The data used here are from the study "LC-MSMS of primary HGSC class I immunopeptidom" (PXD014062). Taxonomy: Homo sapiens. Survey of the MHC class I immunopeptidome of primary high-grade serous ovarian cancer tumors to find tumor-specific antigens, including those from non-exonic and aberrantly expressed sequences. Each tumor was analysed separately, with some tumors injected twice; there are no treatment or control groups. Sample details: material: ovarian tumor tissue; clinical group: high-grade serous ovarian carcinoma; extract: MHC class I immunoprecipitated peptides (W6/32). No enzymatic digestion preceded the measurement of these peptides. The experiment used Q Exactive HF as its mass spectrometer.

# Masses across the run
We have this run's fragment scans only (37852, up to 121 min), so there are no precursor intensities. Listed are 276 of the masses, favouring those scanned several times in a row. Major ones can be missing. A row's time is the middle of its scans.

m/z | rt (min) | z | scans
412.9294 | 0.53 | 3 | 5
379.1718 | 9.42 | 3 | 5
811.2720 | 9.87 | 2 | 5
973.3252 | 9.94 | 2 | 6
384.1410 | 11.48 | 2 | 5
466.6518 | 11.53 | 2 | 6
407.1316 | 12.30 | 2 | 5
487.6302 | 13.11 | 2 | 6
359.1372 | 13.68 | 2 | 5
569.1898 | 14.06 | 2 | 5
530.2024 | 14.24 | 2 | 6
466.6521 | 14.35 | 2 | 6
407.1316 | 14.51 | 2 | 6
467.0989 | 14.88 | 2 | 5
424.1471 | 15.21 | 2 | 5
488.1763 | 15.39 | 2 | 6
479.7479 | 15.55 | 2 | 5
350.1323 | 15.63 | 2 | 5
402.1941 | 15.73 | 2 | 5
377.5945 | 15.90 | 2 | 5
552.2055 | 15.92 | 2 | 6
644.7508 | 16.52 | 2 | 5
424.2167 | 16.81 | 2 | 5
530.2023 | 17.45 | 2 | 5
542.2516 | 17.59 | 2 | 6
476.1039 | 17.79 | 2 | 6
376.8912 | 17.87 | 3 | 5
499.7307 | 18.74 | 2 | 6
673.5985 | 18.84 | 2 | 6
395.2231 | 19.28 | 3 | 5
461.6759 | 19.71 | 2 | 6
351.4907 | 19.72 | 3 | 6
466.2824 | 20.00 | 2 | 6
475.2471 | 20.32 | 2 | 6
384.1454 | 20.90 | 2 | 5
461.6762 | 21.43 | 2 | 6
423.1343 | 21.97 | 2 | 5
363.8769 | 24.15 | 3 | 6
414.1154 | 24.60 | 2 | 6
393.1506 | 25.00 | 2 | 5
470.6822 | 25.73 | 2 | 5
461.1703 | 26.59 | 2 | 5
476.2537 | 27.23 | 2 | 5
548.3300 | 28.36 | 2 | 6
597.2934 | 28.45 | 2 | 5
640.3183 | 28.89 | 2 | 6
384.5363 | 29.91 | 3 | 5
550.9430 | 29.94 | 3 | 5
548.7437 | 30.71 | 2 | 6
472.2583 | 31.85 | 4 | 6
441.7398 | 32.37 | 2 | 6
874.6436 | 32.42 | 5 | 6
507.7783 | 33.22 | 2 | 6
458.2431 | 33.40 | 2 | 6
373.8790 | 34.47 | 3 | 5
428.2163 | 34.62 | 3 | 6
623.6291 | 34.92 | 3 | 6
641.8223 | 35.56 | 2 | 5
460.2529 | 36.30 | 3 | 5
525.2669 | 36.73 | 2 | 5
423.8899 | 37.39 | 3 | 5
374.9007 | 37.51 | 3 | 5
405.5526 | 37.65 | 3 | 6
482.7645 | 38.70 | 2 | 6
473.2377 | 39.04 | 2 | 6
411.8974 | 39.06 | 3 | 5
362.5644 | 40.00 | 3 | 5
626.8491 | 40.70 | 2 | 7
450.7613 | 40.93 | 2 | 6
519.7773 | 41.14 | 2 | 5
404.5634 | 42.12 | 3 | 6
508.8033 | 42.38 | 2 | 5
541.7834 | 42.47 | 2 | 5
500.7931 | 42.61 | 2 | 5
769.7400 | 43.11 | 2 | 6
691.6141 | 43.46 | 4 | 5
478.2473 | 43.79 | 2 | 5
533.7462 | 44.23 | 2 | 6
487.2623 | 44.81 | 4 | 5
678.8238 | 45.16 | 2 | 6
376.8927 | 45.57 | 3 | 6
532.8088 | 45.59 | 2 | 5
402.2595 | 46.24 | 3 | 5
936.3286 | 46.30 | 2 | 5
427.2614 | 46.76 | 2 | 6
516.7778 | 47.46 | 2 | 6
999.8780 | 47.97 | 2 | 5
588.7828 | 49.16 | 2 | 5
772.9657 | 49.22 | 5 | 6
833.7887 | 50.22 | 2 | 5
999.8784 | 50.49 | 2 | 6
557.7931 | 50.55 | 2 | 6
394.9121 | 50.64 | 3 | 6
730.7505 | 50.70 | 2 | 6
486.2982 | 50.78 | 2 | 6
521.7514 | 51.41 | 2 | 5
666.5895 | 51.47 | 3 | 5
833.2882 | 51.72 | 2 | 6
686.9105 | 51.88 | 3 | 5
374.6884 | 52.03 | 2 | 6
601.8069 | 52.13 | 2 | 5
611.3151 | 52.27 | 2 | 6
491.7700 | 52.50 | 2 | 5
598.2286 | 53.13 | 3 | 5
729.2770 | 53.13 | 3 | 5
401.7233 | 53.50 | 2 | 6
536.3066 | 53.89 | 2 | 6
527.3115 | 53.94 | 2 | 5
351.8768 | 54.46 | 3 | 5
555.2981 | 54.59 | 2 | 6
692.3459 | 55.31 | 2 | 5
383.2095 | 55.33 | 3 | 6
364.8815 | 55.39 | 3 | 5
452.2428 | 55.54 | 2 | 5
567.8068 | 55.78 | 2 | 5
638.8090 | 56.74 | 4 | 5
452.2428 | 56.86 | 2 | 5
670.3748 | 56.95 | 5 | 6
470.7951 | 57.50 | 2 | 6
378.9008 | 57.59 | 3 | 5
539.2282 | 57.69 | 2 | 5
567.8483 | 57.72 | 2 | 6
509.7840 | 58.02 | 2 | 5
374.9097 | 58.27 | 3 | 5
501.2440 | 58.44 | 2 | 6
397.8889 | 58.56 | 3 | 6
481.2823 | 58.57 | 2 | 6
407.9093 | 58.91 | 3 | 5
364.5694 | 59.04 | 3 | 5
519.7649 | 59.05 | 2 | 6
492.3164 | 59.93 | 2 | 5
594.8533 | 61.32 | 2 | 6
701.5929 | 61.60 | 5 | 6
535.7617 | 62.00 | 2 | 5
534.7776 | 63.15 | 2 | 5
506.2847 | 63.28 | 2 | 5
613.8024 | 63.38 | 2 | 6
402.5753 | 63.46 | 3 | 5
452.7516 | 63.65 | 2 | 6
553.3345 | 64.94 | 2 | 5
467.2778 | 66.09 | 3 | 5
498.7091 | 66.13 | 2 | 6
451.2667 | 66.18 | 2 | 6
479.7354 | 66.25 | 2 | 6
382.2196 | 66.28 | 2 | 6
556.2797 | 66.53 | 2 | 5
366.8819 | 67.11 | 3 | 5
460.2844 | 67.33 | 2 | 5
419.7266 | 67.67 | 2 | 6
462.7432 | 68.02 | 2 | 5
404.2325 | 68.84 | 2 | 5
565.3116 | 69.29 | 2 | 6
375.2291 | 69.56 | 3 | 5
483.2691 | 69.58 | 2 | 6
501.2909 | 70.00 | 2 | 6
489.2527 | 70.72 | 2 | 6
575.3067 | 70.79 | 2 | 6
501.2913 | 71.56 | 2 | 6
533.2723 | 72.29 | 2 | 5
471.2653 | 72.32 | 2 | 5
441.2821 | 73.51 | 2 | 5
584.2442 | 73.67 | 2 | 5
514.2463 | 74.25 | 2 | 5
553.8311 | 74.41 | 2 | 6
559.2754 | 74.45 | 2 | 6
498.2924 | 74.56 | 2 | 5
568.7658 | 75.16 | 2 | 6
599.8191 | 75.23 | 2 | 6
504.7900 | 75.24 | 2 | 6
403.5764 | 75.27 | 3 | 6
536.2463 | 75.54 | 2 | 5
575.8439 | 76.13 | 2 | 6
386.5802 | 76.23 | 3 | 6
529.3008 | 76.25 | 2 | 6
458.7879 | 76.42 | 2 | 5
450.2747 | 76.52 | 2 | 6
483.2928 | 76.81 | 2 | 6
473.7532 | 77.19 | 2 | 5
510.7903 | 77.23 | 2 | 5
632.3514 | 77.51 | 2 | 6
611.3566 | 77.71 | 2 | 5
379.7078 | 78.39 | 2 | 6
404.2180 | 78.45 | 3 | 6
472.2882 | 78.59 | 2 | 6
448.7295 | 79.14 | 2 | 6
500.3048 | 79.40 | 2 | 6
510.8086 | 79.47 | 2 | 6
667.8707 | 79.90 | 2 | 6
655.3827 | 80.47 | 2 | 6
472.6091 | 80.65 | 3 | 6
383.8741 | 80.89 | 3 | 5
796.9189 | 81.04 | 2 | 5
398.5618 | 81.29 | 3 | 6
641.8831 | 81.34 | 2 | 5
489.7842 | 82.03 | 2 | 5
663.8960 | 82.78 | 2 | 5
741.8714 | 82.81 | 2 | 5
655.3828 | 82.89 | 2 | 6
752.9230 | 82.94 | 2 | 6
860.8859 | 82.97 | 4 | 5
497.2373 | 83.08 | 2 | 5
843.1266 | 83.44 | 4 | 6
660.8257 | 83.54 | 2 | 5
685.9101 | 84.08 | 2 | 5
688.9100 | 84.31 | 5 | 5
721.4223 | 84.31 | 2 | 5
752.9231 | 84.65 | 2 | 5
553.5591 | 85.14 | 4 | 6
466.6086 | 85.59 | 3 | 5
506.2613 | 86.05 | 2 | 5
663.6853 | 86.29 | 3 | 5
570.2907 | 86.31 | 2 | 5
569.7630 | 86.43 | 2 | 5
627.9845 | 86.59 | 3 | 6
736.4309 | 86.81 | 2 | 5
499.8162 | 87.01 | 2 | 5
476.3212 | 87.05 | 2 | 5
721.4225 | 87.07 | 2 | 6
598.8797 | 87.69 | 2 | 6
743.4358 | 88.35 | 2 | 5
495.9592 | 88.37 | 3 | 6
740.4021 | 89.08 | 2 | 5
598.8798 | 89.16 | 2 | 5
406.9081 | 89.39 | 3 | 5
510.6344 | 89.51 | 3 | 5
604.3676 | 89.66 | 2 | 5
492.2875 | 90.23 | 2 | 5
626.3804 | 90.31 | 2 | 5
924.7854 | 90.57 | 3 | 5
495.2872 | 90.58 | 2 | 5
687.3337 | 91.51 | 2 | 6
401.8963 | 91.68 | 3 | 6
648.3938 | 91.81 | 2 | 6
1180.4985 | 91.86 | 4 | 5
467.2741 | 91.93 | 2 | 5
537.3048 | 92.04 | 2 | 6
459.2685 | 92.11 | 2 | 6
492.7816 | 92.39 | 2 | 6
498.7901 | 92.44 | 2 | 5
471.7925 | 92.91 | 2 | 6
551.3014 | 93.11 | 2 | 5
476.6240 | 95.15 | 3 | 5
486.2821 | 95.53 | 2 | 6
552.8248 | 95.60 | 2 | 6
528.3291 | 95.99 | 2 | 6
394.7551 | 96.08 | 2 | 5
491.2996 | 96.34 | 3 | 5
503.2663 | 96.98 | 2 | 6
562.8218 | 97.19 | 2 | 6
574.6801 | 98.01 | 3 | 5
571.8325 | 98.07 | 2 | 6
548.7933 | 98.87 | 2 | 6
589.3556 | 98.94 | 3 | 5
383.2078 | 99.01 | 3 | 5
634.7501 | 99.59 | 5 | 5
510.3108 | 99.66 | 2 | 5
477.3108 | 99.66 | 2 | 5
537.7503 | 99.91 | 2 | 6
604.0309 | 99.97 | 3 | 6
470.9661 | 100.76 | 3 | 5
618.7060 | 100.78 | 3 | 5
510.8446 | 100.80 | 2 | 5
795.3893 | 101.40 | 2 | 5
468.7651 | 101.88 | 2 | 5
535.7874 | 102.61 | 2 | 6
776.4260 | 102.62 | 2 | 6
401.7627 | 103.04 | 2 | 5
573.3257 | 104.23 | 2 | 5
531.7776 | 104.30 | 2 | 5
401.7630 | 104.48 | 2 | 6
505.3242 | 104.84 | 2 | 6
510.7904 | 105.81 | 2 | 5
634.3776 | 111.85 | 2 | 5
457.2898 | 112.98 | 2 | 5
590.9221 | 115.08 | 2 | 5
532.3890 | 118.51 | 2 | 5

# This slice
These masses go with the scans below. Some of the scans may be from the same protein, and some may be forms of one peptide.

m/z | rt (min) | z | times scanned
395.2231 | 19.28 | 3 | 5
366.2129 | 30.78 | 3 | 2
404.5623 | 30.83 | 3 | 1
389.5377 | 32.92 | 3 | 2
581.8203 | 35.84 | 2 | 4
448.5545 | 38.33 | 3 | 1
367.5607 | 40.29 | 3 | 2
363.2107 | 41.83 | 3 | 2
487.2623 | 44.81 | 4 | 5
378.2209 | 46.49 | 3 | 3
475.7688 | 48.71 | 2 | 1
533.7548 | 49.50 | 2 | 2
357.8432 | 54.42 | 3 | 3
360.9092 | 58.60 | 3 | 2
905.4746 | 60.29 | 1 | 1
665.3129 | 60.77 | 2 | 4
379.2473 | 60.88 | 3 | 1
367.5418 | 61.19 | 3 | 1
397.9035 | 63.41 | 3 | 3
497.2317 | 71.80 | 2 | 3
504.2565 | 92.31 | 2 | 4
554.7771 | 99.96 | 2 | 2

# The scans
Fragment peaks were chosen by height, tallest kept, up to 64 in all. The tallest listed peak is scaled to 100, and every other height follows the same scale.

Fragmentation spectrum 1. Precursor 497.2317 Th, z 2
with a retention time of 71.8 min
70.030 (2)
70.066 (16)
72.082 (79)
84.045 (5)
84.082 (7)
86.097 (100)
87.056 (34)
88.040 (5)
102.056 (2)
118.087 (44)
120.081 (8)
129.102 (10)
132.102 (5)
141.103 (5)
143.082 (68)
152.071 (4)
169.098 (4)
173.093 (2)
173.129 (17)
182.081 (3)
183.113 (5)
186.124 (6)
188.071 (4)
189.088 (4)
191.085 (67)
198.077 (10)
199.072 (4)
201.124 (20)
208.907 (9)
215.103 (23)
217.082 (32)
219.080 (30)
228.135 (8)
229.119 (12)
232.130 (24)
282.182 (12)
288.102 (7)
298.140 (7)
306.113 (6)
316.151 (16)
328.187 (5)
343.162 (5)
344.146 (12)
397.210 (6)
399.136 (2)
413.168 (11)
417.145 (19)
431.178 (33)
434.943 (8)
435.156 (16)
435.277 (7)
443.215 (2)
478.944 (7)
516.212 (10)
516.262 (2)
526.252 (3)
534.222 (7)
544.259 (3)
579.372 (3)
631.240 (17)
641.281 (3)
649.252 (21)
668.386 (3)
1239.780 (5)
Fragment matches:
  118.087 y1+ +V
  232.130 y2+ +N
  219.080 b2+ +SM
  306.113 b3+ +S
  435.156 b4+ +E
  534.222 b5+ +V
  649.252 b6+ +D
  215.103 y2-NH3+
  328.187 y3-NH3+
  443.215 y4-NH3+
  288.102 b3-H2O+
  417.145 b4-H2O+
  516.212 b5-H2O+
  631.240 b6-H2O+
  191.085 a2+
  189.088 internal-SE-CO
  199.072 internal-SE-H2O
  201.124 internal-EV-CO
  217.082 internal-SE
  228.135 internal-LN
  229.119 internal-EV
  298.140 internal-SEV-H2O
  316.151 internal-SEV
  343.162 internal-DLN
  344.146 internal-EVD
  431.178 internal-SEVD
  72.082 imm V
  84.045 imm E-H2O
  86.097 imm L/I
  87.056 imm N
  88.040 imm D
  102.056 imm E
Match: SMSEVDLNV
Match confidence: 99%

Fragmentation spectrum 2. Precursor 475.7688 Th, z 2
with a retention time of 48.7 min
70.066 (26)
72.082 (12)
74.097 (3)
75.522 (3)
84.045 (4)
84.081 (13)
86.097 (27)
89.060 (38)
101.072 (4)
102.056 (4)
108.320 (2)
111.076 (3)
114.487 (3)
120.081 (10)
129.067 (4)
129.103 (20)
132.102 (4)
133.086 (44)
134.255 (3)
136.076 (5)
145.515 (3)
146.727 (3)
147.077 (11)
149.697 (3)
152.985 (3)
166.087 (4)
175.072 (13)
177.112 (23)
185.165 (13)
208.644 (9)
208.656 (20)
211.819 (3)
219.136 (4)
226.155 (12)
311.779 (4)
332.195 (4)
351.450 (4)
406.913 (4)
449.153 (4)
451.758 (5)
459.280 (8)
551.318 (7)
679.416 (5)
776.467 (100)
Fragment matches:
  132.102 y1+ +L
  219.136 y2+ +S
  551.318 y5+ +GKF
  679.416 y6+ +K
  776.467 y7+ +P
  175.072 b2+ +SS
  147.077 a2+
  226.155 internal-PK
  70.066 imm P
  84.081 imm K-NH3
  86.097 imm L/I
  120.081 imm F
Match: SSPKGKFSL
Match confidence: 98%

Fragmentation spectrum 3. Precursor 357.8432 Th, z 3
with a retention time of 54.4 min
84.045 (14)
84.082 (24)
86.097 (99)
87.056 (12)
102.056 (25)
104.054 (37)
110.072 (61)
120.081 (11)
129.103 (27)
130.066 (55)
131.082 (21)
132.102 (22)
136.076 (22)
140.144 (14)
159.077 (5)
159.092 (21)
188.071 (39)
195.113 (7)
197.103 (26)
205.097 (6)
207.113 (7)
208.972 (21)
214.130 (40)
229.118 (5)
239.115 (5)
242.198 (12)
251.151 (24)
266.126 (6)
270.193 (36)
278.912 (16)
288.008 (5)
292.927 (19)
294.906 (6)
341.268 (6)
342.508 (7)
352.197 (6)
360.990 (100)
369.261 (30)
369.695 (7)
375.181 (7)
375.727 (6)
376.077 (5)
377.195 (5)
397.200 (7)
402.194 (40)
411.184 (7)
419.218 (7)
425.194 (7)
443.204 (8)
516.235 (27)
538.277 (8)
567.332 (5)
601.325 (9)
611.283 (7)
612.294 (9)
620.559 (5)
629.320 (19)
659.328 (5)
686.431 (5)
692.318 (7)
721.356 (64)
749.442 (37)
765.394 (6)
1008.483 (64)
Fragment matches:
  205.097 y1+ +W
  443.204 y3+ +HT
  214.130 b2+ +GR
  402.194 b4+ +MG
  516.235 b5+ +N
  629.320 b6+ +L
  425.194 y3-H2O+
  538.277 y4-H2O+
  197.103 b2-NH3+
  612.294 b6-NH3+
  375.181 b7-NH3++
  601.325 a6+
  352.197 internal-LHT
  86.097 imm L/I
  87.056 imm N
  104.054 imm M
  110.072 imm H
  159.092 imm W
Match: GRMGNLHTW
Match confidence: 99%

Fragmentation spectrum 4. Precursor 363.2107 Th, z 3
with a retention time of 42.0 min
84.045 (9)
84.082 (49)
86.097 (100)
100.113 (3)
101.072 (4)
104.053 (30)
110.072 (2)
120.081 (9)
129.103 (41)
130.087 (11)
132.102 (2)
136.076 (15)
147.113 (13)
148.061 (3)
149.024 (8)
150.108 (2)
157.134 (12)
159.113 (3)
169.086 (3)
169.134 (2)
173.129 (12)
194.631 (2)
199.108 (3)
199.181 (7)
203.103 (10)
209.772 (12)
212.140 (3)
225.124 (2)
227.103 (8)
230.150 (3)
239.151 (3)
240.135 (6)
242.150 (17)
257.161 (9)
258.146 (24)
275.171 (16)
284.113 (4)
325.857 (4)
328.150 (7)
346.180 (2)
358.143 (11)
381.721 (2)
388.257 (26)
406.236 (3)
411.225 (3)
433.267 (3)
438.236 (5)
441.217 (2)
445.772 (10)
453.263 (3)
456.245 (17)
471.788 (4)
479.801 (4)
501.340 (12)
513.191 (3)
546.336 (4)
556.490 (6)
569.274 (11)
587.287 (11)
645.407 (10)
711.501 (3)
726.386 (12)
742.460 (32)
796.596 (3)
Fragment matches:
  147.113 y1+ +K
  275.171 y2+ +Q
  388.257 y3+ +I
  194.631 y3++
  501.340 y4+ +I
  230.150 b2+ +KT
  456.245 b4+ +PE
  587.287 b5+ +M
  129.103 y1-H2O+
  130.087 y1-NH3+
  257.161 y2-H2O+
  258.146 y2-NH3+
  212.140 b2-H2O+
  438.236 b4-H2O+
  569.274 b5-H2O+
  199.108 internal-TP
  227.103 internal-PE
  242.150 internal-IQ
  328.150 internal-TPE
  358.143 internal-PEM
  84.045 imm E-H2O
  84.082 imm K-NH3
  86.097 imm L/I
  101.072 imm Q
  104.053 imm M
Match: KTPEMIIQK
Match confidence: 99%

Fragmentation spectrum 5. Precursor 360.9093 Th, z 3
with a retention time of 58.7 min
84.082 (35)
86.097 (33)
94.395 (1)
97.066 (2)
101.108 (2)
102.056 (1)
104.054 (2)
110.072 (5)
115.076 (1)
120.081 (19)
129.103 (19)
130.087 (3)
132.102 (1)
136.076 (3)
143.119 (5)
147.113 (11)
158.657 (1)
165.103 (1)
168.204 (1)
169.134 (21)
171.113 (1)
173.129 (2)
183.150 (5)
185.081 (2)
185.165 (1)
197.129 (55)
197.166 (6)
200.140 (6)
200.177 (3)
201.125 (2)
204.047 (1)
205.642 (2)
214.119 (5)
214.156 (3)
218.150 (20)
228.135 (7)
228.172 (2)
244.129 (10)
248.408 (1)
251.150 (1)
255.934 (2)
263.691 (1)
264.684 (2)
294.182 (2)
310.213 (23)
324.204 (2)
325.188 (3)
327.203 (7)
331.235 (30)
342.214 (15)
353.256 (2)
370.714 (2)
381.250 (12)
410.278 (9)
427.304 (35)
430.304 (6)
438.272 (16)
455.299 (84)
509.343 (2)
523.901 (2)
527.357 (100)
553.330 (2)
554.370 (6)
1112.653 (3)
Fragment matches:
  147.113 y1+ +K
  218.150 y2+ +A
  331.235 y3+ +I
  430.304 y4+ +V
  527.357 y5+ +P
  228.172 b2+ +KV
  342.214 b3+ +N
  455.299 b4+ +I
  554.370 b5+ +V
  129.103 y1-H2O+
  130.087 y1-NH3+
  200.140 y2-H2O+
  201.125 y2-NH3+
  324.204 b3-H2O+
  325.188 b3-NH3+
  438.272 b4-NH3+
  101.108 a1+
  200.177 a2+
  427.304 a4+
  169.134 internal-VP-CO
  197.129 internal-VP
  214.119 internal-VN
  228.135 internal-NI
  310.213 internal-IVP
  327.203 internal-VNI
  381.250 internal-PVIA
  84.082 imm K-NH3
  86.097 imm L/I
Match: KVNIVPVIAK
Match confidence: 99%

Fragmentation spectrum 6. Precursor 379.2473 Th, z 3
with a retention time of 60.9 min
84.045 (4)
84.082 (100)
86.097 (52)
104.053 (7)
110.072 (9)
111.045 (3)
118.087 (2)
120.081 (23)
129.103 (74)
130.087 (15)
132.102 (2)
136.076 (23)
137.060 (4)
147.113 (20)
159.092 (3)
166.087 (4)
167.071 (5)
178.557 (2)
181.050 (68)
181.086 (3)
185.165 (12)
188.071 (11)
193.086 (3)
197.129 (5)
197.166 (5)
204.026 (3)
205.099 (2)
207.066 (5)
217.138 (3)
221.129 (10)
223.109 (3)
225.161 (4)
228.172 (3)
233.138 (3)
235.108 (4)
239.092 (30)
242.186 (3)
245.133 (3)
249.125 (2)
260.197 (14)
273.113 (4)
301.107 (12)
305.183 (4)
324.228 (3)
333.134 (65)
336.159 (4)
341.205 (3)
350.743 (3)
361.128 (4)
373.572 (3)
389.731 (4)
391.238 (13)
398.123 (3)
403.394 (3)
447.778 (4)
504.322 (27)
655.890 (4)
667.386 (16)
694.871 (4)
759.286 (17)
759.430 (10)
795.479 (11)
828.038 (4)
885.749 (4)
Fragment matches:
  147.113 y1+ +K
  260.197 y2+ +L
  391.238 y3+ +M
  504.322 y4+ +L
  667.386 y5+ +Y
  795.479 y6+ +K
  447.778 y7++ +V
  242.186 b2+ +KL
  129.103 y1-H2O+
  130.087 y1-NH3+
  389.731 y6-NH3++
  225.161 b2-NH3+
  324.228 b3-NH3+
  373.572 prec-NH3+++
  84.082 imm K-NH3
  86.097 imm L/I
  104.053 imm M
  136.076 imm Y
Match: KLVKYLMLK
Match confidence: 85%
Could also be: KLVKYLMIK [15%]
I/L variants: identical fragment masses.

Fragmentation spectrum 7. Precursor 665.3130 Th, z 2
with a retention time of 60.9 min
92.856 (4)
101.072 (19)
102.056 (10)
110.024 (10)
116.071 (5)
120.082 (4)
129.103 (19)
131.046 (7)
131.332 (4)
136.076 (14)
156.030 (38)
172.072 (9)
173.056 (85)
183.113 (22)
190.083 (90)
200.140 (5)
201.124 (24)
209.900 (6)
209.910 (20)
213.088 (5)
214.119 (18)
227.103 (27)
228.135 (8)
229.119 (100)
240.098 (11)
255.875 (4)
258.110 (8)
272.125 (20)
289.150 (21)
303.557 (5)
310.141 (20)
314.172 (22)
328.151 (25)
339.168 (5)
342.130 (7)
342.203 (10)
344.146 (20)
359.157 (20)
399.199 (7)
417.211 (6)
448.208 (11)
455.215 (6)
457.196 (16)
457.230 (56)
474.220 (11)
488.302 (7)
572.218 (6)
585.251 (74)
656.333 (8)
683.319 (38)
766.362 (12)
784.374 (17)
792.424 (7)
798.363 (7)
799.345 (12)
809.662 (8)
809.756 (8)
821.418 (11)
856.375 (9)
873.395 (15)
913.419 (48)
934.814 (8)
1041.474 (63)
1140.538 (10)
Fragment matches:
  190.083 y2+ +NG
  289.150 y3+ +V
  417.211 y4+ +Q
  873.395 y8+
  229.119 b2+ +ID
  342.203 b3+ +L
  457.230 b4+ +D
  683.319 b6+ +PE
  784.374 b7+ +T
  913.419 b8+ +E
  1041.474 b9+ +Q
  1140.538 b10+ +V
  172.072 y2-H2O+
  173.056 y2-NH3+
  272.125 y3-NH3+
  399.199 y4-H2O+
  856.375 y8-NH3+
  766.362 b7-H2O+
  201.124 a2+
  200.140 internal-QV-CO
  213.088 internal-DP
  214.119 internal-VN
  227.103 internal-PE
  228.135 internal-QV
  240.098 internal-EQ-H2O
  258.110 internal-EQ
  310.141 internal-PET-H2O
  328.151 internal-PET
  342.130 internal-DPE
  344.146 internal-DLD
  359.157 internal-TEQ
  455.215 internal-LDPE
  457.196 internal-PETE
  585.251 internal-PETEQ
  101.072 imm Q
  102.056 imm E
Match: IDLDPETEQVNG
Match confidence: 99%

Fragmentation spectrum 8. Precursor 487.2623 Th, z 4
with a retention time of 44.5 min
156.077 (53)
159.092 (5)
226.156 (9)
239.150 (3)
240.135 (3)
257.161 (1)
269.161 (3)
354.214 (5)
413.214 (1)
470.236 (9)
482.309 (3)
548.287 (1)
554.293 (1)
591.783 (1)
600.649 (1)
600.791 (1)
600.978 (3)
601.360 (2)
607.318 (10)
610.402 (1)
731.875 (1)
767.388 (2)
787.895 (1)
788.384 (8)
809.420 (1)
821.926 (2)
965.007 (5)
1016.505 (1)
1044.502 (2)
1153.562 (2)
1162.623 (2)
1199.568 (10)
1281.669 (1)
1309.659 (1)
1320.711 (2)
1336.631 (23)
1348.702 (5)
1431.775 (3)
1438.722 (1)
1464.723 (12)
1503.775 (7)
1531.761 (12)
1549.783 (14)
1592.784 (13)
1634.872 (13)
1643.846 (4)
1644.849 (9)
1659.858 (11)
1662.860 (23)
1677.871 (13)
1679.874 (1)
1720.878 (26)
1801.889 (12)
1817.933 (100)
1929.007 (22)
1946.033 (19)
Fragment matches: nothing assigned
Match: no reliable match

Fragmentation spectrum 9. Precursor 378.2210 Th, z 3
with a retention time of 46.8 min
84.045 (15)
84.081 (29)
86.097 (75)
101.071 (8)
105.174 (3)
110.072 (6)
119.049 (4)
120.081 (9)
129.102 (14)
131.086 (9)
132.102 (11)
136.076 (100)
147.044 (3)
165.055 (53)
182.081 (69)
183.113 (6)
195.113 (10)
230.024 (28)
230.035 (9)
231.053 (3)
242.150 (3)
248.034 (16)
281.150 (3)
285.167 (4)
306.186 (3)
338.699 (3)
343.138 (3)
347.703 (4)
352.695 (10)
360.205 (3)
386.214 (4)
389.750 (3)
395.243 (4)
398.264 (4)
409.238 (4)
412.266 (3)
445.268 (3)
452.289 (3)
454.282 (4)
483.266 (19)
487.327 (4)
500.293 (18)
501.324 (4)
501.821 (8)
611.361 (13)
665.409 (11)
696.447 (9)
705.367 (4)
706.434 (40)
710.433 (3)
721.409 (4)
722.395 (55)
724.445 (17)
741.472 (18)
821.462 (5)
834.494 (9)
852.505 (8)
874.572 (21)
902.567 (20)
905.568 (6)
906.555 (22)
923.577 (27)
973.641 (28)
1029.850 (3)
Fragment matches:
  182.081 y1+ +Y
  281.150 y2+ +V
  285.167 b2+ +QR
  386.214 b3+ +T
  483.266 b4+ +P
  611.361 b5+ +K
  306.186 b5++
  724.445 b6+ +I
  852.505 b7+ +Q
  706.434 b6-H2O+
  834.494 b7-H2O+
  101.071 a1+
  696.447 a6+
  242.150 internal-IQ
  84.045 imm Q-NH3
  84.081 imm K-NH3
  86.097 imm L/I
  136.076 imm Y
Match: QRTPKIQVY
Match confidence: 99%

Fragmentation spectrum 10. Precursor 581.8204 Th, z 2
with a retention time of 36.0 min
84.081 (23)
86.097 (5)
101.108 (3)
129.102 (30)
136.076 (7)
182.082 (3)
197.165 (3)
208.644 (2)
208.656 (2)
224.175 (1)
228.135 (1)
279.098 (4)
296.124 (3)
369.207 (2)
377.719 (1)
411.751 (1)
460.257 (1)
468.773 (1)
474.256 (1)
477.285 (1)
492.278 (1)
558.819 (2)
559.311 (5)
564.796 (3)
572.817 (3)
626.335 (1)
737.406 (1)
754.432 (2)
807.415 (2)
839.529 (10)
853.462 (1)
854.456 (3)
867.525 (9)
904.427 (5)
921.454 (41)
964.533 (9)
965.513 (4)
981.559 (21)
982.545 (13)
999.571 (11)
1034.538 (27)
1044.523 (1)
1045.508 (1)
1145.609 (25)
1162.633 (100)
Fragment matches:
  182.082 y1+ +Y
  296.124 y2+ +N
  807.415 y6+
  921.454 y7+ +N
  1034.538 y8+ +L
  754.432 b6+
  377.719 b6++
  867.525 b7+ +L
  981.559 b8+ +N
  279.098 y2-NH3+
  904.427 y7-NH3+
  224.175 b2-H2O+
  737.406 b6-NH3+
  369.207 b6-NH3++
  964.533 b8-NH3+
  101.108 a1+
  572.817 prec-H2O++
  1162.633 prec+
  84.081 imm K-NH3
  86.097 imm L/I
  136.076 imm Y
Match: KLNNRQLNY
Match confidence: 99%

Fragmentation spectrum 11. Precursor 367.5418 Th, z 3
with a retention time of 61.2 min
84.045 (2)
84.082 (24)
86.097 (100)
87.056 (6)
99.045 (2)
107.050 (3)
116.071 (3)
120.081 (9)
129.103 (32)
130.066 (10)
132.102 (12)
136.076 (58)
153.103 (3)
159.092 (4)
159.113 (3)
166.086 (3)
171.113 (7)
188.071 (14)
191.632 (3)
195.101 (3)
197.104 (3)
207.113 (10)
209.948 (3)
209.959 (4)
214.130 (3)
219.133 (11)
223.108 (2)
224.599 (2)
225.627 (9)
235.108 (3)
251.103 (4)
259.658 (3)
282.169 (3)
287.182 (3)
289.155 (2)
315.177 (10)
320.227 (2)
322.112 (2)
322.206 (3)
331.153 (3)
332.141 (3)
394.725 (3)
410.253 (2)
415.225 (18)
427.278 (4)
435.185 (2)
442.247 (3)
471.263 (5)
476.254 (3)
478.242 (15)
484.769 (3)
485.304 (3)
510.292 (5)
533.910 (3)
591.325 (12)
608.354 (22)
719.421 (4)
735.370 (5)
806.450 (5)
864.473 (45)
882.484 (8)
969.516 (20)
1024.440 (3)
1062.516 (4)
Fragment matches:
  132.102 y1+ +I
  219.133 y2+ +S
  510.292 y4+ +KY
  214.130 b2+ +GR
  315.177 b3+ +T
  478.242 b4+ +Y
  591.325 b5+ +L
  719.421 b6+ +K
  882.484 b7+ +Y
  969.516 b8+ +S
  197.104 b2-NH3+
  864.473 b7-H2O+
  476.254 b8-H2O++
  287.182 a3+
  223.108 internal-YS-CO
  251.103 internal-YS
  84.082 imm K-NH3
  86.097 imm L/I
  136.076 imm Y
Match: GRTYLKYSI
Match confidence: 99%

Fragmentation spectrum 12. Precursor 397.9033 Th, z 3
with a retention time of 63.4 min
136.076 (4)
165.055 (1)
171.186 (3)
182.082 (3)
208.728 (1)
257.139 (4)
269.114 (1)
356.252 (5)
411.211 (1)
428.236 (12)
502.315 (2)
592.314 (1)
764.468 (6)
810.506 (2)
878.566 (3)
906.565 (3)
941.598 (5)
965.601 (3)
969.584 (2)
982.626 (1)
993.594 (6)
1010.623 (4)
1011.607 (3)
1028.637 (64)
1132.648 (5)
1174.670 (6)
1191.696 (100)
Fragment matches:
  182.082 y1+ +Y
  269.114 y2+ +S
  764.468 y6+
  428.236 b3+ +RRD
  810.506 b6+ +LLR
  1010.623 b8+ +LS
  411.211 b3-NH3+
  906.565 b7-NH3+
  993.594 b8-NH3+
  982.626 a8+
  1191.696 prec+
  136.076 imm Y
Match: RRDLLRLSY
Match confidence: 99%

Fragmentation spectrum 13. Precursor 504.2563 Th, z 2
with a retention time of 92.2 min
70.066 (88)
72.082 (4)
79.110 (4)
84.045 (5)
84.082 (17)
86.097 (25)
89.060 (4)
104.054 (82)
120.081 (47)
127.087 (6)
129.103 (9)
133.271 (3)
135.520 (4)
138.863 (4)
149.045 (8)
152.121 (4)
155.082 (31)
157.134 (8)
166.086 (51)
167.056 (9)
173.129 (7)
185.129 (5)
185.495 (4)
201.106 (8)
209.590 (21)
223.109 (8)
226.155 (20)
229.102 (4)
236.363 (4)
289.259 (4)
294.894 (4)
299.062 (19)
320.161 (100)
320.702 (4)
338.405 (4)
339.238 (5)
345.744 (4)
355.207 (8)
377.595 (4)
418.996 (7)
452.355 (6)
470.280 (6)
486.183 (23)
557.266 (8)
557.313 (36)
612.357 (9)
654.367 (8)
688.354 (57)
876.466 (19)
Fragment matches:
  166.086 y1+ +F
  223.109 y2+ +G
  320.161 y3+ +P
  876.466 y8+
  229.102 b2+ +MP
  470.280 b4+ +KI
  557.313 b5+ +S
  688.354 b6+ +M
  201.106 a2+
  127.087 internal-PG-CO
  155.082 internal-PG
  226.155 internal-PK
  339.238 internal-PKI
  654.367 internal-PKISMP
  70.066 imm P
  84.082 imm K-NH3
  86.097 imm L/I
  104.054 imm M
  120.081 imm F
Match: MPKISMPGF
Match confidence: 99%

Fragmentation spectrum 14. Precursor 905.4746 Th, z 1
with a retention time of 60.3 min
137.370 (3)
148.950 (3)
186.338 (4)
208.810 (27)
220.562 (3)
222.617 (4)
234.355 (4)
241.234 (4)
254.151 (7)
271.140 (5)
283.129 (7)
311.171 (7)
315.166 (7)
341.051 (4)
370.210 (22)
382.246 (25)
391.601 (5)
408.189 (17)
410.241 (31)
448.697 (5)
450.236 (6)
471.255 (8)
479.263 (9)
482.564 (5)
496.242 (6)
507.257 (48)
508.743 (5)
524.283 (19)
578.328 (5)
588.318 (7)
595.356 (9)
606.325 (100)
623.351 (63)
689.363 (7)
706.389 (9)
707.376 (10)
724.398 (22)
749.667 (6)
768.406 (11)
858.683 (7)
Fragment matches:
  283.129 y2+ +TY
  496.242 y4+ +NV
  254.151 b3+ +GPV
  311.171 b4+ +G
  410.241 b5+ +V
  524.283 b6+ +N
  623.351 b7+ +V
  724.398 b8+ +T
  507.257 b6-NH3+
  606.325 b7-NH3+
  706.389 b8-H2O+
  707.376 b8-NH3+
  382.246 a5+
  595.356 a7+
  271.140 internal-GVN
  315.166 internal-NVT
  370.210 internal-VGVN
Match: GPVGVNVTY
Match confidence: 99%

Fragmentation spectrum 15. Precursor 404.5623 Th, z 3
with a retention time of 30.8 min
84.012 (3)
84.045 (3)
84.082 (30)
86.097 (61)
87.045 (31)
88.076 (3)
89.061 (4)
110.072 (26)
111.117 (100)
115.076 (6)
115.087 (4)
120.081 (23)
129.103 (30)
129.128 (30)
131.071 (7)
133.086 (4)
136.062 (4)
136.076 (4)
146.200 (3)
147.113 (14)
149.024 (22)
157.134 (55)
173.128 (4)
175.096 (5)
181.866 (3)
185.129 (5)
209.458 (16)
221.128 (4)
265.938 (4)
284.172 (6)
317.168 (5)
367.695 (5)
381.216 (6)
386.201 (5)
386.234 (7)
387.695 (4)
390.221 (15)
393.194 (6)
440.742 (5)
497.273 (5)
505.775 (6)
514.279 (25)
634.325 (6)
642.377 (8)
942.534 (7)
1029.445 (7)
Fragment matches:
  147.113 y1+ +K
  284.172 y2+ +H
  514.279 y4+ +MV
  642.377 y5+ +K
  390.221 y6++ +H
  440.742 y7++ +T
  185.129 b2+ +AL
  129.103 y1-H2O+
  157.134 a2+
  84.082 imm K-NH3
  86.097 imm L/I
  110.072 imm H
  120.081 imm F
Match: ALFTHKMVHK
Match confidence: 99%

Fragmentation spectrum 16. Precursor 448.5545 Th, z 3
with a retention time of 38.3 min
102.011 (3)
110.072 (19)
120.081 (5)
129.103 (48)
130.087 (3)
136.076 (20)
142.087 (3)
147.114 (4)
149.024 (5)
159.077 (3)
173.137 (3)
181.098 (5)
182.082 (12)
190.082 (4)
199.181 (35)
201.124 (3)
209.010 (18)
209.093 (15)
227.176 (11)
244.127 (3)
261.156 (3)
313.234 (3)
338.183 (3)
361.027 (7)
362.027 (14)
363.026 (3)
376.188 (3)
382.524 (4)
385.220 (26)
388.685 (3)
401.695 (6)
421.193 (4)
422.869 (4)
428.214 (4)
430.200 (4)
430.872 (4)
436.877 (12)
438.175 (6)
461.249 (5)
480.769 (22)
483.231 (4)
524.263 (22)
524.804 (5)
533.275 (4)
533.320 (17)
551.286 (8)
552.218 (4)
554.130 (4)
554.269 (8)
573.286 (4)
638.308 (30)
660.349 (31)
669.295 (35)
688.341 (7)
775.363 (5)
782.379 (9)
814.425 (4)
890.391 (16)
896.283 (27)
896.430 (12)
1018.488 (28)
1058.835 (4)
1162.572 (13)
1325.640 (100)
Fragment matches:
  182.082 y1+ +Y
  338.183 y2+ +R
  524.263 y3+ +W
  638.308 y4+ +N
  775.363 y5+ +H
  890.391 y6+ +D
  1018.488 y7+ +K
  1162.572 b9+
  209.093 b2-H2O+
  551.286 b5-H2O+
  688.341 b6-H2O+
  401.695 b7-H2O++
  110.072 imm H
  136.076 imm Y
Match: EPVKDHNWRY
Match confidence: 99%

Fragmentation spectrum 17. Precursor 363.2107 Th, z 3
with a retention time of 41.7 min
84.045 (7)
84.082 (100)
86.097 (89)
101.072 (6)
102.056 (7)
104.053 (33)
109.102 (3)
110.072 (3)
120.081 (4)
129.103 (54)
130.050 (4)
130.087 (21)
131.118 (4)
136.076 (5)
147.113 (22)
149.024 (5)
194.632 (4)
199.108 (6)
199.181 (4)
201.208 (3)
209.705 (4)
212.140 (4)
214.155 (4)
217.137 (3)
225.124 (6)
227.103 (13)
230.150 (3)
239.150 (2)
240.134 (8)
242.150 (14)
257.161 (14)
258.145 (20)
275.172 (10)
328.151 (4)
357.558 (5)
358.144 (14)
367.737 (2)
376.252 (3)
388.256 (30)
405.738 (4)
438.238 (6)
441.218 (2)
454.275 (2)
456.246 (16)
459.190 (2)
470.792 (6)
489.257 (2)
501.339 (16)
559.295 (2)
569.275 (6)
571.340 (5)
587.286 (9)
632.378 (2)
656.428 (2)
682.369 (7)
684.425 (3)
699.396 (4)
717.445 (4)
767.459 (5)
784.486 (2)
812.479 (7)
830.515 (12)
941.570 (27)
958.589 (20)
The same precursor as scan 4 and at about the same time. Recurring here: that scan's b2+, b4+, b5+, y1+, y2+, y3+, y3++ and y4+.
Fragment matches:
  147.113 y1+ +K
  275.172 y2+ +Q
  388.256 y3+ +I
  194.632 y3++
  501.339 y4+ +I
  632.378 y5+ +M
  230.150 b2+ +KT
  456.246 b4+ +PE
  587.286 b5+ +M
  129.103 y1-H2O+
  130.087 y1-NH3+
  257.161 y2-H2O+
  258.145 y2-NH3+
  212.140 b2-H2O+
  438.238 b4-H2O+
  569.275 b5-H2O+
  559.295 a5+
  199.108 internal-TP
  214.155 internal-IQ-CO
  227.103 internal-PE
  242.150 internal-IQ
  328.151 internal-TPE
  358.144 internal-PEM
  459.190 internal-TPEM
  84.045 imm E-H2O
  84.082 imm K-NH3
  86.097 imm L/I
  101.072 imm Q
  102.056 imm E
  104.053 imm M
Match: KTPEMIIQK
Match confidence: 99%

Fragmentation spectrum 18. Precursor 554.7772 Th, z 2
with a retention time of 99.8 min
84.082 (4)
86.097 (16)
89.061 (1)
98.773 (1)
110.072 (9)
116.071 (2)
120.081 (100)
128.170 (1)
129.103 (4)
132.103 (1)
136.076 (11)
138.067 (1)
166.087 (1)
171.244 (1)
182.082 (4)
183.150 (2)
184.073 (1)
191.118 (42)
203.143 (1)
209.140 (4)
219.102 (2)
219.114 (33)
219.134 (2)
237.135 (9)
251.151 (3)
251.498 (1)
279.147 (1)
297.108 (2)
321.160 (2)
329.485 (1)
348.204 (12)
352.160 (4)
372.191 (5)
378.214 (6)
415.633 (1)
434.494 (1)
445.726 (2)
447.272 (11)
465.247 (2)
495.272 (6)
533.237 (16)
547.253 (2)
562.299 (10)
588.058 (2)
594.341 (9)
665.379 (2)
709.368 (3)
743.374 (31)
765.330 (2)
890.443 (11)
Fragment matches:
  182.082 y1+ +Y
  297.108 y2+ +D
  533.237 y4+ +HV
  743.374 y6+ +PL
  372.191 y6++
  890.443 y7+ +F
  445.726 y7++
  219.114 b2+ +FA
  191.118 a2+
  209.140 internal-HV-CO
  237.135 internal-HV
  251.151 internal-LH
  348.204 internal-PLH
  352.160 internal-HVD
  447.272 internal-PLHV
  465.247 internal-LHVD
  495.272 internal-FPLH
  562.299 internal-PLHVD
  86.097 imm L/I
  110.072 imm H
  120.081 imm F
  136.076 imm Y
Match: FAFPLHVDY
Match confidence: 99%

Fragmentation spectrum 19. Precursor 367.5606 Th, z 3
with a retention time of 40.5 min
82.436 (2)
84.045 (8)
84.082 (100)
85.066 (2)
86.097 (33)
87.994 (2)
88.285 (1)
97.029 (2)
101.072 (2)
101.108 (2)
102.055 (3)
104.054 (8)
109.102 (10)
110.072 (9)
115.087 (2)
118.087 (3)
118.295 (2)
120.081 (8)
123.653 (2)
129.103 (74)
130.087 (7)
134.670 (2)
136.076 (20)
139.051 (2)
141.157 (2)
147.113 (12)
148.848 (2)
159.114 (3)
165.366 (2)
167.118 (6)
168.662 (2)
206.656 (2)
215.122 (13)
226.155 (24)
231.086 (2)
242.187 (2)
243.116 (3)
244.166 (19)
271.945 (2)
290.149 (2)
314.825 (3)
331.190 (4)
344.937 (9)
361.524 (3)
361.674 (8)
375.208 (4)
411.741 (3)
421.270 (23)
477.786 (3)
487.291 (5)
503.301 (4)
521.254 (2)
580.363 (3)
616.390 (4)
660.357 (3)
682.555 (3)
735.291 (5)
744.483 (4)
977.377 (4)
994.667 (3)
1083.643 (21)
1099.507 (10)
Fragment matches:
  147.113 y1+ +K
  244.166 y2+ +P
  375.208 y3+ +M
  503.301 y4+ +K
  616.390 y5+ +I
  744.483 y6+ +K
  421.270 y7++ +P
  477.786 b8++
  129.103 y1-H2O+
  130.087 y1-NH3+
  226.155 y2-H2O+
  243.116 b2-NH3+
  580.363 b5-H2O+
  101.108 a1+
  84.082 imm K-NH3
  86.097 imm L/I
  104.054 imm M
Match: KMPKIKMPK
Match confidence: 99%

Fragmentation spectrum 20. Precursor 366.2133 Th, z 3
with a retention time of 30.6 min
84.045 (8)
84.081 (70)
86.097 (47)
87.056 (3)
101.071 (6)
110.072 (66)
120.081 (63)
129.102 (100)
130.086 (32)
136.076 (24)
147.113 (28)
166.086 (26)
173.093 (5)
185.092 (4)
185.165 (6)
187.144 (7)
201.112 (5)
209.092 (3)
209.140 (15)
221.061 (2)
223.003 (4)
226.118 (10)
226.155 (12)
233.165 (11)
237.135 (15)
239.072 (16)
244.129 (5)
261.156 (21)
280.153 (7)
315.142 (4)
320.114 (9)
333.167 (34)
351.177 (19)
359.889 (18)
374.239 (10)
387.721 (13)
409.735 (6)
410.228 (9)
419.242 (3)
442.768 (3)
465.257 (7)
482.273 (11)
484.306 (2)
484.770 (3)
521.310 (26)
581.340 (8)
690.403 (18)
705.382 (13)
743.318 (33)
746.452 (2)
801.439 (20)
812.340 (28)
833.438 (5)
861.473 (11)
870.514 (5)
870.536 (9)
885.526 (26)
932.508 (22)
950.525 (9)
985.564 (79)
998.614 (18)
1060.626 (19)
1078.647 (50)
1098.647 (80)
Fragment matches:
  147.113 y1+ +K
  261.156 y2+ +N
  374.239 y3+ +L
  521.310 y4+ +F
  746.452 y6+ +PK
  237.135 b2+ +HV
  351.177 b3+ +N
  950.525 b8+
  129.102 y1-H2O+
  130.086 y1-NH3+
  244.129 y2-NH3+
  333.167 b3-H2O+
  280.153 b5-NH3++
  705.382 b6-H2O+
  409.735 b7-H2O++
  410.228 b7-NH3++
  932.508 b8-H2O+
  209.140 a2+
  84.081 imm K-NH3
  86.097 imm L/I
  87.056 imm N
  110.072 imm H
  120.081 imm F
Match: HVNPKFLNK
Match confidence: 99%

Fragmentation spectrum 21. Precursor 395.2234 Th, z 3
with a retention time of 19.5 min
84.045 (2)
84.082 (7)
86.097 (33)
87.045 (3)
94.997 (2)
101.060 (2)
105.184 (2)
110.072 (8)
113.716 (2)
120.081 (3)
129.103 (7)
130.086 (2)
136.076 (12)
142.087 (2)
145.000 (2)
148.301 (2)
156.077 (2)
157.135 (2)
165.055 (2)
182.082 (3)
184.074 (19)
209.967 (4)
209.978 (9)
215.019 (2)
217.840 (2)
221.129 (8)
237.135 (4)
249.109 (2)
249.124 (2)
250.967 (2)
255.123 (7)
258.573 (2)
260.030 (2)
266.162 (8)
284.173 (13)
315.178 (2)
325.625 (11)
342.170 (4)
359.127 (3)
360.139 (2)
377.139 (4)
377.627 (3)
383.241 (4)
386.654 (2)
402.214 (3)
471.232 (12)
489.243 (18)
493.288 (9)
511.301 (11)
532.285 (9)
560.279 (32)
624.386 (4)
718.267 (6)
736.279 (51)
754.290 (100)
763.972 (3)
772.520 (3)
Fragment matches: nothing assigned
Match: unknown

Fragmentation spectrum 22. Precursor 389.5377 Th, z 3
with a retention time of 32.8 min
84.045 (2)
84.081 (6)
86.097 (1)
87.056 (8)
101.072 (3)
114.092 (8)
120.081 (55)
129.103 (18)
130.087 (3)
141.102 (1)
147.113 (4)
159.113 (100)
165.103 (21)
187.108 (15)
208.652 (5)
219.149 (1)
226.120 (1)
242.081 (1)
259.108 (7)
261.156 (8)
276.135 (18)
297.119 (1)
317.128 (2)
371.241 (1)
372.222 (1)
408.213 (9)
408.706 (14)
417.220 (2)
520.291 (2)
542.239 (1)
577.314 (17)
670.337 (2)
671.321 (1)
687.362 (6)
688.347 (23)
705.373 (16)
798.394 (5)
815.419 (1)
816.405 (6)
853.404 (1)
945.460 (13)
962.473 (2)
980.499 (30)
Fragment matches:
  147.113 y1+ +K
  261.156 y2+ +N
  520.291 y4+ +MK
  577.314 y5+ +G
  705.373 y6+ +Q
  417.220 y7++ +Q
  980.499 y8+ +F
  187.108 b2+ +SV
  129.103 y1-H2O+
  130.087 y1-NH3+
  371.241 y3-H2O+
  372.222 y3-NH3+
  688.347 y6-NH3+
  816.405 y7-NH3+
  408.706 y7-NH3++
  159.113 a2+
  276.135 internal-FQ
  317.128 internal-QGM
  84.045 imm Q-NH3
  84.081 imm K-NH3
  87.056 imm N
  101.072 imm Q
  120.081 imm F
Match: SVFQQGMKNK
Match confidence: 99%

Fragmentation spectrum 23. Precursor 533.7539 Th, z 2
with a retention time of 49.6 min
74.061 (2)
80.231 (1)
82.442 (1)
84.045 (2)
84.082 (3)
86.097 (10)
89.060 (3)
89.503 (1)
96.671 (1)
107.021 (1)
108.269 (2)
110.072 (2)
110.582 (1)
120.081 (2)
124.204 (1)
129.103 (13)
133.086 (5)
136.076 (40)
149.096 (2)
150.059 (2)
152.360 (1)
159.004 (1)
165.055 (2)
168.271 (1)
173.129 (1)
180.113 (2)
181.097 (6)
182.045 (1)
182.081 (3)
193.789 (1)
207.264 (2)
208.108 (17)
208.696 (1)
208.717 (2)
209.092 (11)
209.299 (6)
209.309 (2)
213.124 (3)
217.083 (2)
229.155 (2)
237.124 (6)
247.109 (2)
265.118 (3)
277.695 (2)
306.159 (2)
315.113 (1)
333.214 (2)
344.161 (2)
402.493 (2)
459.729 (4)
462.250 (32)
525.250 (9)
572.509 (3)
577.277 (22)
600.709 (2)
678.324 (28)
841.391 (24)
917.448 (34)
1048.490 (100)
Fragment matches:
  150.059 y1+ +M
  306.159 y2+ +R
  462.250 y4+ +GV
  577.277 y5+ +D
  678.324 y6+ +T
  841.391 y7+ +Y
  917.448 b8+
  208.108 b2-H2O+
  209.092 b2-NH3+
  217.083 internal-TD
  237.124 internal-YT-CO
  247.109 internal-YT-H2O
  265.118 internal-YT
  74.061 imm T
  84.045 imm Q-NH3
  136.076 imm Y
Match: QPYTDGVRM
Match confidence: 99%

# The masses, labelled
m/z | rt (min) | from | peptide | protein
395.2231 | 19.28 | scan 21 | unlabelled | -
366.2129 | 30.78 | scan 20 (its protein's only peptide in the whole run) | HVNPKFLNK | PCF11 (rests on one peptide)
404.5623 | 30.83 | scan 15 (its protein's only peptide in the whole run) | ALFTHKMVHK | ZFY (or a close relative) (rests on one peptide)
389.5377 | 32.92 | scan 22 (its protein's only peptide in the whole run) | SVFQQGMKNK | ATP1A1 (or a close relative) (rests on one peptide)
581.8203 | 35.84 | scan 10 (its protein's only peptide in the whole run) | KLNNRQLNY | TWF1 (rests on one peptide)
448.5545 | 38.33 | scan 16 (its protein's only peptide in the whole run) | EPVKDHNWRY | TRIM16 (rests on one peptide)
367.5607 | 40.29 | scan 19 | KMPKIKMPK | AHNAK
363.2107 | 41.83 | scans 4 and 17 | KTPEMIIQK | AHNAK
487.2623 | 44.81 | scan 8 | unlabelled | -
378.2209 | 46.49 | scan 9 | QRTPKIQVY | B2M
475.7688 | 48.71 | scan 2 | SSPKGKFSL | AHNAK
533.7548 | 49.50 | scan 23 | QPYTDGVRM | JUP
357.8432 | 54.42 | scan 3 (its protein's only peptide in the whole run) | GRMGNLHTW | NAGLU (rests on one peptide)
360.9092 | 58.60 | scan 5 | KVNIVPVIAK | SEPTIN2
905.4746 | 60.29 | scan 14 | GPVGVNVTY | FLNA
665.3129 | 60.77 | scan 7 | IDLDPETEQVNG | MTHFD1
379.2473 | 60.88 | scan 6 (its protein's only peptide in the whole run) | KLVKYLMLK | MAGED1 (or a close relative) (rests on one peptide)
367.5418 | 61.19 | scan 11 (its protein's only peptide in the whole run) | GRTYLKYSI | H1-10 (rests on one peptide)
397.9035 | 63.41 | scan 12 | RRDLLRLSY | ADAR
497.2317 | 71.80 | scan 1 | SMSEVDLNV | AHNAK
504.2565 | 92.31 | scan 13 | MPKISMPGF | AHNAK
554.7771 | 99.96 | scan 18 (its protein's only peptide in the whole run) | FAFPLHVDY | ASAP3 (rests on one peptide)

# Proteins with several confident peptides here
- Scans 1, 2, 4, 13, 17 and 19: 5 peptides of Neuroblast differentiation-associated protein AHNAK (AHNAK, Q09666). These scans cover residues 489-497, 570-578, 997-1005, 2771-2779 and 5762-5770 of its 5890 residues.